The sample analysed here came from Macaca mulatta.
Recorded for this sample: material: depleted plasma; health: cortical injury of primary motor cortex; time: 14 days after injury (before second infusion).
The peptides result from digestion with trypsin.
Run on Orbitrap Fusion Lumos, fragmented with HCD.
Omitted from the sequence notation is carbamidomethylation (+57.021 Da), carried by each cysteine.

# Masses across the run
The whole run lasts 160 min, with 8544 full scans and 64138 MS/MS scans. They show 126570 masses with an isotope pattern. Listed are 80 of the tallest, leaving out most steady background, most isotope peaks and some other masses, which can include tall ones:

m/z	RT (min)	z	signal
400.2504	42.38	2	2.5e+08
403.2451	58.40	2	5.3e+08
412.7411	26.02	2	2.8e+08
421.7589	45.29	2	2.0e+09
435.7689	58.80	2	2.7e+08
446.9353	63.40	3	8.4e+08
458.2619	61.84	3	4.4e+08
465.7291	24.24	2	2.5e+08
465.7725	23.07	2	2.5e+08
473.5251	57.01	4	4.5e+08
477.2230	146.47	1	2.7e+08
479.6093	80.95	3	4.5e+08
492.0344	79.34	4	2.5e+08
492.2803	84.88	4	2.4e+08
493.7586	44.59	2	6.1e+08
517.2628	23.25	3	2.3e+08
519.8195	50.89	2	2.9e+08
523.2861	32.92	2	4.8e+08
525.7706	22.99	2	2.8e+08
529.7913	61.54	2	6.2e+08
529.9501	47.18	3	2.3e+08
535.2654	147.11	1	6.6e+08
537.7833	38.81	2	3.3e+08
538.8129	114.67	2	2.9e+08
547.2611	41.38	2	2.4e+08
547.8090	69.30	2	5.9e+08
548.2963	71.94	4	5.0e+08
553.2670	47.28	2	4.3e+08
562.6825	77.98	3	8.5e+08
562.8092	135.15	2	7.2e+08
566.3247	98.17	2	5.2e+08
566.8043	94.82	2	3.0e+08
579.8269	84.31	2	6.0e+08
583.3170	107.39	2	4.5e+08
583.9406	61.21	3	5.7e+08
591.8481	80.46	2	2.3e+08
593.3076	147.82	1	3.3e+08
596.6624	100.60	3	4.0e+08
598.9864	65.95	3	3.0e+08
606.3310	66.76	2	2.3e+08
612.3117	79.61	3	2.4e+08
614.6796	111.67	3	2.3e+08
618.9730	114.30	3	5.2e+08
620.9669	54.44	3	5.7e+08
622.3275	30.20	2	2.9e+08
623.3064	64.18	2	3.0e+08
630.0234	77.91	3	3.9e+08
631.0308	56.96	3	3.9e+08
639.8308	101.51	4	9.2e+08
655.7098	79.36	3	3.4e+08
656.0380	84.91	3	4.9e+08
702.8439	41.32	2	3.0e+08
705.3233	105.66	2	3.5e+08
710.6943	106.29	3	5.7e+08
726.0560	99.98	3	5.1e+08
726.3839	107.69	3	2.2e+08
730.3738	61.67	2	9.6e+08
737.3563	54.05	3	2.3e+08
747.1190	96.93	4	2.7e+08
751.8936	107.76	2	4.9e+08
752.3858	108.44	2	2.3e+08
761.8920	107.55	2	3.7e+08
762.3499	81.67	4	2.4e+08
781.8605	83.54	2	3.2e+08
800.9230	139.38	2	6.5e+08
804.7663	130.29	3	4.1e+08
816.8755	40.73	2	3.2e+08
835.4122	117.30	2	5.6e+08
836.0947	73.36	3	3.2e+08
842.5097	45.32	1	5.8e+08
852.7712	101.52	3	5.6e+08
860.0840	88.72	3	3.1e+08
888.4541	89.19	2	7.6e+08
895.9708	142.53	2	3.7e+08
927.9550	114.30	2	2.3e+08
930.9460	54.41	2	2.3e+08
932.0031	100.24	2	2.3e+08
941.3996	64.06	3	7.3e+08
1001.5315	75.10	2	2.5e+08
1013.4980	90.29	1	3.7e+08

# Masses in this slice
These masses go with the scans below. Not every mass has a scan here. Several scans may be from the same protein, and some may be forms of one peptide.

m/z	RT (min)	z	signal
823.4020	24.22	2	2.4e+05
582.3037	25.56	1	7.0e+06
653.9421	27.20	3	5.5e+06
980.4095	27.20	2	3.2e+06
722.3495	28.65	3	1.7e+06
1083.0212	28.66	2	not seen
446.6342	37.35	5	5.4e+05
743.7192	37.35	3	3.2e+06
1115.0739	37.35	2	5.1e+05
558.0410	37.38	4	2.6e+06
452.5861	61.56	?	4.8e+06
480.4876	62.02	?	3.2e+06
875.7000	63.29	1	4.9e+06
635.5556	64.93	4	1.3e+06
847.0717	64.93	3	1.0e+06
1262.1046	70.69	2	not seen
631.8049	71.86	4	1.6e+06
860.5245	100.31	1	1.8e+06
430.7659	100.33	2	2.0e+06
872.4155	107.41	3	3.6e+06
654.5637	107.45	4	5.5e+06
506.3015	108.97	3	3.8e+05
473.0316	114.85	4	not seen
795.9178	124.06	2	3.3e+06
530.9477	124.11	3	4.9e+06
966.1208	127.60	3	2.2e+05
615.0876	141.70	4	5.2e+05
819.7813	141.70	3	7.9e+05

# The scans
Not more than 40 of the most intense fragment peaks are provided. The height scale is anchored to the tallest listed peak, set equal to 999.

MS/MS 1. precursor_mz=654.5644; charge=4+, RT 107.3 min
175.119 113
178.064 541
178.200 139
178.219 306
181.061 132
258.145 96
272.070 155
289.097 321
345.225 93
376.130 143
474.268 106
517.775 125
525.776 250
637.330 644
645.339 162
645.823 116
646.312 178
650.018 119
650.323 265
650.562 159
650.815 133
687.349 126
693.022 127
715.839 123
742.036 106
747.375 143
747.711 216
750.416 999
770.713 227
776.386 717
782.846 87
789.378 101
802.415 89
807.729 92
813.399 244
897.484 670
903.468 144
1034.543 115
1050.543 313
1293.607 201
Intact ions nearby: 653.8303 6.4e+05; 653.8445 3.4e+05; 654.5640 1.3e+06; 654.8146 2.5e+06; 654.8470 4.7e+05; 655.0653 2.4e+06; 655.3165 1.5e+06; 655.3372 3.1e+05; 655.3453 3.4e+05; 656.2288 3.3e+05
Putative IDs:
#1 CQSYESNRESLLNHFLYEVAR, 99%
From: Alpha-albumin (EGK_15801, G7MT38)
Matched peaks: 750.416 y6; 776.386 y19(3+); 897.484 y7; 637.330 y5; 289.097 b2; 747.711 y18(3+) iso1; 272.070 b2-NH3; 747.375 y18(3+); 376.130 b3; 693.022 y17(3+); 517.775 y8(2+); 1034.543 y8; 175.119 y1; 474.268 y4; 345.225 y3; 782.846 b13-NH3(2+)

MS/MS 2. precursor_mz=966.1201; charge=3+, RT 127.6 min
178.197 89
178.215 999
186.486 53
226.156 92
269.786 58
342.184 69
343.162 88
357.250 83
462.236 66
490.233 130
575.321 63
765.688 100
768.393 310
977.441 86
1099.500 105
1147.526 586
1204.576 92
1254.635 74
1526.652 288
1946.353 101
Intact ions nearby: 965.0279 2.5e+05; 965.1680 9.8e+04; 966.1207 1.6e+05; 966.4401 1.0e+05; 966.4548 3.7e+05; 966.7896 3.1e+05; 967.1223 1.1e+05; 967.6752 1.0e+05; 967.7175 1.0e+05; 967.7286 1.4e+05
Putative IDs:
#1 ADVGFLPPFPTLDPEEKCQSYESNR, 60%
From: Alpha-albumin (EGK_15801, G7MT38), if the peptide is right
Matched peaks: 1147.526 y19(2+); 1526.652 y12; 490.233 b5; 343.162 b4; 342.184 internal PPF; 462.236 a5

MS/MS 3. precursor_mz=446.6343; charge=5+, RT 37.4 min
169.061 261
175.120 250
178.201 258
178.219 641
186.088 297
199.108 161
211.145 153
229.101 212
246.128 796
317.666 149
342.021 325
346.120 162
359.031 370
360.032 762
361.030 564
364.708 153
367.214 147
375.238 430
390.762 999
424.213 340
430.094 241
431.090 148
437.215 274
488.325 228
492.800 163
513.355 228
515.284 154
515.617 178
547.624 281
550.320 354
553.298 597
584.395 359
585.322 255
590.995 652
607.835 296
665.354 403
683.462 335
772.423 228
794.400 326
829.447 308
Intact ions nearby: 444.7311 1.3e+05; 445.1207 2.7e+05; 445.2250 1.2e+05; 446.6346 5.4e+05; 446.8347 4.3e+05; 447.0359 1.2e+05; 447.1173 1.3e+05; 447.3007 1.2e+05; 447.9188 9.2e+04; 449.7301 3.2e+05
Putative IDs:
#1 GQCIINSNKDDRPKDLSLR, 99%
From: Alpha-albumin (EGK_15801, G7MT38)
Matched peaks: 590.995 y15(3+); 553.298 y14(3+); 375.238 y3; 550.320 y9(2+); 829.447 y14(2+); 186.088 b2; 607.835 y10(2+); 169.061 b2-NH3; 175.120 y1; 488.325 y4; 772.423 y13(2+); 515.617 y13(3+) iso1; 492.800 y8(2+); 346.120 b3; 515.284 y13(3+); 367.214 y9(3+)

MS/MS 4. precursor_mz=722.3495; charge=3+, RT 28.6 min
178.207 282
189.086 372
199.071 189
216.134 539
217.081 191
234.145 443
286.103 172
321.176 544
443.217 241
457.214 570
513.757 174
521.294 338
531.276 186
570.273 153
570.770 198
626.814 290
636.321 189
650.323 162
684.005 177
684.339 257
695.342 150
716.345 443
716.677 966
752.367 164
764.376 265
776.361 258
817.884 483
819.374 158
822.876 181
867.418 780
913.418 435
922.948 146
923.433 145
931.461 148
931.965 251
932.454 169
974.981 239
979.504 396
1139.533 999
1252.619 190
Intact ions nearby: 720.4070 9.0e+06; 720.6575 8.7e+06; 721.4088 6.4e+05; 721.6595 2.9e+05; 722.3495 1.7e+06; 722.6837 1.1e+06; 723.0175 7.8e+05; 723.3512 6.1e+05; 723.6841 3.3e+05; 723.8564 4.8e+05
Putative IDs:
#1 DTSKVMNHICSKQDSISSK, 99%
From: Alpha-albumin (EGK_15801, G7MT38)
Matched peaks: 1139.533 y10; 716.677 precursor-NH3(3+); 867.418 y15(2+); 457.214 b8(2+); 321.176 y3; 216.134 y2-H2O; 817.884 y14(2+); 716.345 precursor-H2O(3+); 234.145 y2; 913.418 b8; 979.504 y9; 189.086 a2; 521.294 y5; 626.814 y11(2+); 764.376 y7; 776.361 b7; 684.339 y18(3+) iso1; 931.965 y16(2+) iso1; 974.981 y17(2+); 570.770 y10(2+) iso1; 217.081 b2; 1252.619 y11; 636.321 y6; 199.071 b2-H2O; 531.276 b5; 822.876 b14(2+); 684.005 y18(3+); 513.757 b9(2+); 286.103 b3-H2O; 752.367 y13(2+); 650.323 y17(3+); 570.273 y10(2+); 695.342 y12(2+); 931.461 y16(2+)

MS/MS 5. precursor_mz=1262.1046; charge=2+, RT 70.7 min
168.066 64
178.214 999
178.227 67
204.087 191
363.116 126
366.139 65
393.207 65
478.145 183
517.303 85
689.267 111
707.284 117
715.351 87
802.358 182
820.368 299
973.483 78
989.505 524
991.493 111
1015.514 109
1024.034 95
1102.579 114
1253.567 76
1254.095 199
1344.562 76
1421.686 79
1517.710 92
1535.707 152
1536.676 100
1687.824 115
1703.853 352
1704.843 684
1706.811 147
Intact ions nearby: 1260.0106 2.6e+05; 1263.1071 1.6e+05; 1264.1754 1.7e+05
Putative IDs:
#1 CMADKTLPECSKLPNNFLQEK, 90%
From: Alpha-albumin (EGK_15801, G7MT38)
Matched peaks: 1704.843 y14 iso1; 989.505 y8; 1703.853 y14; 820.368 b7; 478.145 b4; 802.358 b7-H2O; 363.116 b3; 707.284 b6; 1102.579 y9; 689.267 b6-H2O; 517.303 y4; 1253.567 precursor-NH3(2+)

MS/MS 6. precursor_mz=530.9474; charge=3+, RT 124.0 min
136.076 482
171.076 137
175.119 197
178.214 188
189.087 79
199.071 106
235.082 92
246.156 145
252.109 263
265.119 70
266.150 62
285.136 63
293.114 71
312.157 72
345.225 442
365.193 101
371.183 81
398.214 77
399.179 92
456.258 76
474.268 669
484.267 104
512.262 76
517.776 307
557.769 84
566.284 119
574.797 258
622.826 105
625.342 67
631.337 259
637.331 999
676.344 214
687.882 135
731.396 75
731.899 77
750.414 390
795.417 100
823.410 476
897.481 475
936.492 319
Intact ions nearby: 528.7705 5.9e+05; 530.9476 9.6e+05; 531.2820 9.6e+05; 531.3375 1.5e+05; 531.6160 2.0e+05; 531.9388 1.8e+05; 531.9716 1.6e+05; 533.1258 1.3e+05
Against scan 1, this peptide measures about 1024.41 Da lighter. Recurring here: scan 1's y1, y3, y4, y5, y6, y7 and y8(2+).
Putative IDs:
#1 ESLLNHFLYEVAR, 99%
From: Alpha-albumin (EGK_15801, G7MT38)
Matched peaks: 637.331 y5; 474.268 y4; 136.076 imm Y; 823.410 b7-H2O; 897.481 y7; 345.225 y3; 750.414 y6; 936.492 b8-H2O; 517.776 y8(2+); 252.109 internal NH; 631.337 y10(2+); 574.797 y9(2+); 676.344 b6-H2O; 175.119 y1; 246.156 y2; 687.882 y11(2+); 566.284 y9-NH3(2+); 199.071 b2-H2O; 622.826 y10-NH3(2+); 365.193 internal LNH; 399.179 internal NHF; 189.087 a2; 731.899 y12(2+) iso1; 456.258 y4-H2O; 512.262 internal LNHF; 731.396 y12(2+); 312.157 b3-H2O; 293.114 internal YE; 265.119 internal YE-CO; 285.136 internal HF

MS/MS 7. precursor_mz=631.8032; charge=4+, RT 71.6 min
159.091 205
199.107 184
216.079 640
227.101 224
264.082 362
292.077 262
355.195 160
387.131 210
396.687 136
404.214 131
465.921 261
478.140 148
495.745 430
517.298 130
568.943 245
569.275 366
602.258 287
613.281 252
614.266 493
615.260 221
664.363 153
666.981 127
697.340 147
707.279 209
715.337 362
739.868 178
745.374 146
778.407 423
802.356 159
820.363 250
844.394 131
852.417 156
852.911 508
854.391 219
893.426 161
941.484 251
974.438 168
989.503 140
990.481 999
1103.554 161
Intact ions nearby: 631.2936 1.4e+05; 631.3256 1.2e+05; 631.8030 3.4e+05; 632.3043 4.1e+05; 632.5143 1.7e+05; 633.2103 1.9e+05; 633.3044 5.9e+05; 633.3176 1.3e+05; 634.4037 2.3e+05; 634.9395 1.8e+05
Against scan 5, this peptide measures about 0.99 Da heavier. The peaks in common include scan 5's b4, b6, b7 and y4. Moved by the same mass: scan 5's y8 to 990.481, y9 to 1103.554.
Putative IDs:
#1 CMADKTLPECSKLPN[Deamidated]NFLQEK, 90%
#2 CMADKTLPECSKLPNN[Deamidated]FLQEK, 10%
The site of the modification is ambiguous.
From: Alpha-albumin (EGK_15801, G7MT38)
Matched peaks (best match): 990.481 y8; 852.911 y14(2+); 495.745 y8(2+); 778.407 y6; 569.275 y14(3+) iso1; 264.082 a2; 715.337 internal PECSKL; 602.258 internal PECSK; 292.077 b2; 820.363 b7; 568.943 y14(3+); 227.101 internal PE; 387.131 internal PEC; 707.279 b6; 199.107 internal PE-CO; 739.868 y12(2+); 1103.554 y9; 893.426 y7; 802.356 b7-H2O; 664.363 y5; 478.140 b4; 844.394 y14-NH3(2+); 404.214 y3; 517.298 y4

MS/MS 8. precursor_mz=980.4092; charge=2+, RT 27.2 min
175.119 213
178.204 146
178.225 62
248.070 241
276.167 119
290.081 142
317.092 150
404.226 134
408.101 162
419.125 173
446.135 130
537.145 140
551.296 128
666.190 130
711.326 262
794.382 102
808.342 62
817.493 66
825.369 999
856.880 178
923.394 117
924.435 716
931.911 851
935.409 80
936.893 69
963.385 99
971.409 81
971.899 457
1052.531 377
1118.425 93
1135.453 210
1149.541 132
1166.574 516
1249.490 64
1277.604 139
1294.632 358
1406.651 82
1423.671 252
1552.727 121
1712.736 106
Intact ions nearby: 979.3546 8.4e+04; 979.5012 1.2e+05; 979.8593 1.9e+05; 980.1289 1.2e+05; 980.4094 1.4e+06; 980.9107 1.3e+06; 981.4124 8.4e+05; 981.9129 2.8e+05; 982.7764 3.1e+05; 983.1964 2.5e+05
Putative IDs:
#1 SCCEEQNKVNCFQTR, 99%
From: Alpha-albumin (EGK_15801, G7MT38)
Matched peaks: 825.369 y6; 924.435 y7; 1166.574 y9; 971.899 precursor-NH3(2+); 1052.531 y8; 1294.632 y10; 711.326 y5; 1423.671 y11; 248.070 b2; 175.119 y1; 1135.453 b9; 856.880 y13(2+); 419.125 internal CEE; 408.101 b3; 290.081 internal CE; 537.145 b4; 1277.604 y10-NH3; 404.226 y3; 1149.541 y9-NH3; 666.190 b5; 551.296 y4; 1552.727 y12; 276.167 y2; 1712.736 y13; 1118.425 b9-NH3; 1406.651 y11-NH3; 971.409 precursor-H2O(2+); 936.893 y14(2+); 1249.490 b10; 808.342 y6-NH3

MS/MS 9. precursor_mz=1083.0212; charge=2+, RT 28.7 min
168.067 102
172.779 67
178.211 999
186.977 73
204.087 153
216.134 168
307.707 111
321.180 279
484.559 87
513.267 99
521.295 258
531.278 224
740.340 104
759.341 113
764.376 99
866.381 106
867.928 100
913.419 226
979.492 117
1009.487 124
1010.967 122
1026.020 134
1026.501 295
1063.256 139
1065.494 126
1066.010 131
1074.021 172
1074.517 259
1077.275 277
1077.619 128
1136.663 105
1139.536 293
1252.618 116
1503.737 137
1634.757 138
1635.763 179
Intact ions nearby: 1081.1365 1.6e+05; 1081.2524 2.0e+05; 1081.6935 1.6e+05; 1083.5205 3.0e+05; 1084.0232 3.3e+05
Same neutral mass as scan 4, in a different charge state and at about the same time. Recurring here: scan 4's b5, b8, y3, y5, y7, y9, y10 and y11.
Putative IDs:
#1 DTSKVMNHICSKQDSISSK, 99%
From: Alpha-albumin (EGK_15801, G7MT38)
Matched peaks: 1026.501 b9; 1139.536 y10; 321.180 y3; 1074.517 precursor-NH3(2+); 521.295 y5; 913.419 b8; 531.278 b5; 1635.763 y14 iso1; 1074.021 precursor-H2O(2+); 216.134 y2-H2O; 1634.757 y14; 1503.737 y13; 1009.487 b9-NH3; 979.492 y9; 1252.618 y11; 759.341 b7-NH3; 866.381 b15(2+); 764.376 y7; 513.267 b5-H2O

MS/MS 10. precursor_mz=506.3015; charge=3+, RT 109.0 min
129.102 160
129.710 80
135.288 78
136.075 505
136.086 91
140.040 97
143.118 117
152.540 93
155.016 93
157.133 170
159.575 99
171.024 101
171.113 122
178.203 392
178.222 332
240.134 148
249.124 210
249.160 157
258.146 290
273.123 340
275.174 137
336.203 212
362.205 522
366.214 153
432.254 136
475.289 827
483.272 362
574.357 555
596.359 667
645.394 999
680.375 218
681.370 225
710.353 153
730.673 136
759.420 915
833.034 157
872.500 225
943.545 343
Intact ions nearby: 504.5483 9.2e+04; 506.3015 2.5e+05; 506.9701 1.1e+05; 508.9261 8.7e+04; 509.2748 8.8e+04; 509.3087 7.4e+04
Putative IDs:
#1 VVHFIYIAVLSQK, 99%
From: Alpha-albumin (EGK_15801, G7MT38)
Matched peaks: 645.394 y6; 759.420 b6; 475.289 y4; 596.359 b5; 574.357 y5; 362.205 y3; 136.075 imm Y; 483.272 b4; 943.545 b8; 258.146 y2-NH3; 872.500 b7; 336.203 b3; 129.102 y1-H2O; 275.174 y2; 171.113 internal AV; 143.118 internal AV-CO

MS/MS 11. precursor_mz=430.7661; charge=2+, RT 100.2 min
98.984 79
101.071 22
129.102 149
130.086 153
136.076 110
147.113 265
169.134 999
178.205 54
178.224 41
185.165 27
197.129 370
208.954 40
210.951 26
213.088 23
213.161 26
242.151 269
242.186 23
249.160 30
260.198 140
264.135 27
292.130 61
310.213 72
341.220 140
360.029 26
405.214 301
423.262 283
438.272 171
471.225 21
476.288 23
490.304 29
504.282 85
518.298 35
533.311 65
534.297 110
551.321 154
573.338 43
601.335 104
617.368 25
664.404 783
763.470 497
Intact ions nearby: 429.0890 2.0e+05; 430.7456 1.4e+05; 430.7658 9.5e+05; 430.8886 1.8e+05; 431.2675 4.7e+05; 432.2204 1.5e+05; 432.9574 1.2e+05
Putative IDs:
#1 PVIQYLK, 99%
From: Alpha-albumin (EGK_15801, G7MT38)
Matched peaks: 169.134 a2; 664.404 y5; 763.470 y6; 197.129 b2; 405.214 internal IQY; 423.262 y3; 242.151 internal IQ; 147.113 y1; 438.272 b4; 551.321 y4; 130.086 y1-NH3; 129.102 y1-H2O; 341.220 internal VIQ; 260.198 y2; 534.297 y4-NH3; 136.076 imm Y; 601.335 b5; 504.282 internal VIQY; 310.213 b3; 533.311 y4-H2O; 292.130 internal QY; 573.338 a5; 518.298 internal IQYL; 185.165 internal VI-CO; 264.135 internal QY-CO; 213.161 internal VI; 242.186 y2-H2O; 101.071 imm Q

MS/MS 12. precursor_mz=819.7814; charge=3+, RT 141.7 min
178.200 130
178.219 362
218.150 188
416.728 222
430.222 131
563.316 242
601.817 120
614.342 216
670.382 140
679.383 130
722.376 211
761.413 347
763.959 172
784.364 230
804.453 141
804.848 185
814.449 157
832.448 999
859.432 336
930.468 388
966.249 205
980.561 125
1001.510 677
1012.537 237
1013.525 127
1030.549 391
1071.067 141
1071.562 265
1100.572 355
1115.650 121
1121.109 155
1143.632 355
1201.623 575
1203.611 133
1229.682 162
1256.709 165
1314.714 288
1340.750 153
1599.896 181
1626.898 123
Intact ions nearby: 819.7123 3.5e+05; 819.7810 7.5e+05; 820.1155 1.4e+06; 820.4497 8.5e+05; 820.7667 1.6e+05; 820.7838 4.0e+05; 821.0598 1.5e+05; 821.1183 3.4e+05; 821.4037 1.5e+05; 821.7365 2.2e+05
Putative IDs:
#1 RNPFVFAPTLLTVAAHFEEVAK, 99%
From: Alpha-albumin (EGK_15801, G7MT38)
Matched peaks: 832.448 b7; 1001.510 y9; 1201.623 y11; 1030.549 b9; 930.468 y8; 1100.572 y10; 1143.632 b10; 761.413 b6; 859.432 y7; 1314.714 y12; 1071.562 b19(2+) iso1; 563.316 b10-H2O(2+); 1012.537 b9-H2O; 416.728 b7(2+); 614.342 b5; 722.376 y6; 218.150 y2; 1256.709 b11; 814.449 b7-H2O; 1340.750 b12-NH3; 804.453 y15-H2O(2+); 1071.067 b19(2+); 670.382 b12-H2O(2+); 430.222 y7(2+); 679.383 b12(2+); 1013.525 b9-NH3

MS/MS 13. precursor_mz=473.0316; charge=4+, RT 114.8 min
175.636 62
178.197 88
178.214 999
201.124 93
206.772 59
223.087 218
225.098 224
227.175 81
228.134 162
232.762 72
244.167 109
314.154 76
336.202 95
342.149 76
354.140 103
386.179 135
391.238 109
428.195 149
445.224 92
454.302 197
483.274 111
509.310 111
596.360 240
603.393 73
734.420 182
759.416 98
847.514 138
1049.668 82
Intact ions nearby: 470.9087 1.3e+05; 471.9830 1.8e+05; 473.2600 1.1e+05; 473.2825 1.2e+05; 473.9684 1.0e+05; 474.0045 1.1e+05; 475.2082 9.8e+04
Against scan 10, this peptide measures about 372.21 Da heavier. Recurring here: that scan's b3, b4, b5 and b6. Shifted by that mass: that scan's y3 to 734.420 (y6 here), y4 to 847.514 (y7 here).
Putative IDs:
#1 VVHFIYIAVLSQKFPK, 99%
From: Alpha-albumin (EGK_15801, G7MT38)
Matched peaks: 596.360 b5; 734.420 y6; 847.514 y7; 483.274 b4; 509.310 y9(2+); 391.238 y3; 244.167 y2; 759.416 b6; 336.202 b3

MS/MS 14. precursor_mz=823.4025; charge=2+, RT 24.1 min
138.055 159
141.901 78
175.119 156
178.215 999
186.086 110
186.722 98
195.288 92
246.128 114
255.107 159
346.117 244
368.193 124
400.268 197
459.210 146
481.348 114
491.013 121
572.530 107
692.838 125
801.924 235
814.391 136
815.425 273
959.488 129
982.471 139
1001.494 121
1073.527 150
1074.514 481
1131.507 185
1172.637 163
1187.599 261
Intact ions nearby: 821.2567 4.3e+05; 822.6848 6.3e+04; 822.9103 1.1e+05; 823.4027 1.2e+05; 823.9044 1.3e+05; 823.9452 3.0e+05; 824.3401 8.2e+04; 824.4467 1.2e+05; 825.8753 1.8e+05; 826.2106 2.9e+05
Putative IDs:
#1 GQCIIN[Deamidated]SNKDDRPK, 95%
From: Alpha-albumin (EGK_15801, G7MT38)
Matched peaks: 1074.514 y9; 1187.599 y10; 346.117 b3; 400.268 y3; 1131.507 b10; 814.391 precursor-H2O(2+); 959.488 y8; 186.086 b2

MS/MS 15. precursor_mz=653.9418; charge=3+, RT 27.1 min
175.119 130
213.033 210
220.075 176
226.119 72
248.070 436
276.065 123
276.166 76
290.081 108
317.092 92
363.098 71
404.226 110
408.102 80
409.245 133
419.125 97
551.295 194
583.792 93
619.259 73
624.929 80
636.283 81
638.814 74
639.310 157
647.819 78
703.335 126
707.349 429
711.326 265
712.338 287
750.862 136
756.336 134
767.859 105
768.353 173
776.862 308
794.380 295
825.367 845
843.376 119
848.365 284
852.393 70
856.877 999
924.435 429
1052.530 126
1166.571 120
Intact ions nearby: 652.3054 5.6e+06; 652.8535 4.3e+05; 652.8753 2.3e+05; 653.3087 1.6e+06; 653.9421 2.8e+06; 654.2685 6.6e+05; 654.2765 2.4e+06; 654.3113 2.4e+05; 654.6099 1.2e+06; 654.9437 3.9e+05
The same neutral mass as scan 8, in a different charge state and at about the same time. Recurring here: scan 8's y3, y4, y5, y6, y7, y8, y9 and y13(2+).
Putative IDs:
#1 SCCEEQNKVNCFQTR, 99%
From: Alpha-albumin (EGK_15801, G7MT38)
Matched peaks: 856.877 y13(2+); 825.367 y6; 248.070 b2; 924.435 y7; 776.862 y12(2+); 712.338 y11(2+); 848.365 y13-NH3(2+); 711.326 y5; 551.295 y4; 220.075 a2; 768.353 y12-NH3(2+); 639.310 y10-NH3(2+); 175.119 y1; 703.335 y11-H2O(2+); 1052.530 y8; 1166.571 y9; 404.226 y3; 290.081 internal CE; 767.859 y12-H2O(2+); 419.125 internal CEE; 583.792 y9(2+); 408.102 b3; 624.929 y14(3+); 647.819 y10(2+); 276.166 y2; 638.814 y10-H2O(2+)

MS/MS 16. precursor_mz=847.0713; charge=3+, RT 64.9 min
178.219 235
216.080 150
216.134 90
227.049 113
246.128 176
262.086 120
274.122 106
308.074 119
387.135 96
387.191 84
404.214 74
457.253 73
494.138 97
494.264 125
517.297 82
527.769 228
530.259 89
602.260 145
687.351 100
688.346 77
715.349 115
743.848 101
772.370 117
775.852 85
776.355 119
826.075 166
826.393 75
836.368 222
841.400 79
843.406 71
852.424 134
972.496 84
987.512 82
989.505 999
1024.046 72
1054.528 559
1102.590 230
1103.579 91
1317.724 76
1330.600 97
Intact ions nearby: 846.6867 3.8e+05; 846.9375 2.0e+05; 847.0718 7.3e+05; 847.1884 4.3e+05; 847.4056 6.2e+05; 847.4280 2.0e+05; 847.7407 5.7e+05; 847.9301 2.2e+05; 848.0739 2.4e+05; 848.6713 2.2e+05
Compared with scan 5, the neutral mass is about 16.00 Da heavier. Recurring here: that scan's y4, y8 and y9. Moved by the same mass: that scan's b4 to 494.138, b7 to 836.368.
Putative IDs:
#1 CM[Oxidation]ADKTLPECSKLPNNFLQEK, 90%
From: Alpha-albumin (EGK_15801, G7MT38)
Matched peaks: 989.505 y8; 1102.590 y9; 836.368 b7; 602.260 internal PECSK; 852.424 y14(2+); 308.074 b2; 776.355 b13(2+) iso1; 772.370 b7-CH4SO; 715.349 internal PECSKL; 494.138 b4; 387.135 internal PEC; 216.134 internal SK; 775.852 b13(2+); 387.191 y3-NH3; 517.297 y4; 841.400 precursor-NH3(3+); 1317.724 y11; 404.214 y3

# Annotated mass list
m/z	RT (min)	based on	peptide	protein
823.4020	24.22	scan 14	GQCIIN[Deamidated]SNKDDRPK	Alpha-albumin (G7MT38)
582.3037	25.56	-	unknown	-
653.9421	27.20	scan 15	SCCEEQNKVNCFQTR	Alpha-albumin (G7MT38)
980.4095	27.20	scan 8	SCCEEQNKVNCFQTR	Alpha-albumin (G7MT38)
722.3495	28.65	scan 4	DTSKVMNHICSKQDSISSK	Alpha-albumin (G7MT38)
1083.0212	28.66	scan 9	DTSKVMNHICSKQDSISSK	Alpha-albumin (G7MT38)
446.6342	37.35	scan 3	GQCIINSNKDDRPKDLSLR	Alpha-albumin (G7MT38)
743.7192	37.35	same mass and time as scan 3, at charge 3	GQCIINSNKDDRPKDLSLR	Alpha-albumin (G7MT38)
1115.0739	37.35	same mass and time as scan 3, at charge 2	GQCIINSNKDDRPKDLSLR	Alpha-albumin (G7MT38)
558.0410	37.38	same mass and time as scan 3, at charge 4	GQCIINSNKDDRPKDLSLR	Alpha-albumin (G7MT38)
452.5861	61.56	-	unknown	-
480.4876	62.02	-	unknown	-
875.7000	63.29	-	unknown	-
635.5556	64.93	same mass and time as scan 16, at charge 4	CM[Oxidation]ADKTLPECSKLPNNFLQEK	Alpha-albumin (G7MT38)
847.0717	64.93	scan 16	CM[Oxidation]ADKTLPECSKLPNNFLQEK	Alpha-albumin (G7MT38)
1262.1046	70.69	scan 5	CMADKTLPECSKLPNNFLQEK	Alpha-albumin (G7MT38)
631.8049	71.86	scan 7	CMADKTLPECSKLPN[Deamidated]NFLQEK (site uncertain)	Alpha-albumin (G7MT38)
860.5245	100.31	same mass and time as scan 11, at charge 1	PVIQYLK	Alpha-albumin (G7MT38)
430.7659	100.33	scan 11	PVIQYLK	Alpha-albumin (G7MT38)
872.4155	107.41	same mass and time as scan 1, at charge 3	CQSYESNRESLLNHFLYEVAR	Alpha-albumin (G7MT38)
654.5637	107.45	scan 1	CQSYESNRESLLNHFLYEVAR	Alpha-albumin (G7MT38)
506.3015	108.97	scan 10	VVHFIYIAVLSQK	Alpha-albumin (G7MT38)
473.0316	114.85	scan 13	VVHFIYIAVLSQKFPK	Alpha-albumin (G7MT38)
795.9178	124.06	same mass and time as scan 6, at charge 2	ESLLNHFLYEVAR	Alpha-albumin (G7MT38)
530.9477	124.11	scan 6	ESLLNHFLYEVAR	Alpha-albumin (G7MT38)
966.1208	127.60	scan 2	ADVGFLPPFPTLDPEEKCQSYESNR (uncertain)	Alpha-albumin (G7MT38), if the peptide is right
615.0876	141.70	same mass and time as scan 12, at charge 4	RNPFVFAPTLLTVAAHFEEVAK	Alpha-albumin (G7MT38)
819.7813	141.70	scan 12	RNPFVFAPTLLTVAAHFEEVAK	Alpha-albumin (G7MT38)

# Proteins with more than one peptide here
- Scans 1, 3, 4, 5, 6, 7, 8, 9, 10, 11, 12, 13, 14, 15 and 16: 11 peptides of Alpha-albumin (EGK_15801, G7MT38). These scans cover residues 74-94, 145-202, 205-211, 231-246, 277-295 and 308-326 of its 596 residues. Scan 2 may belong here too.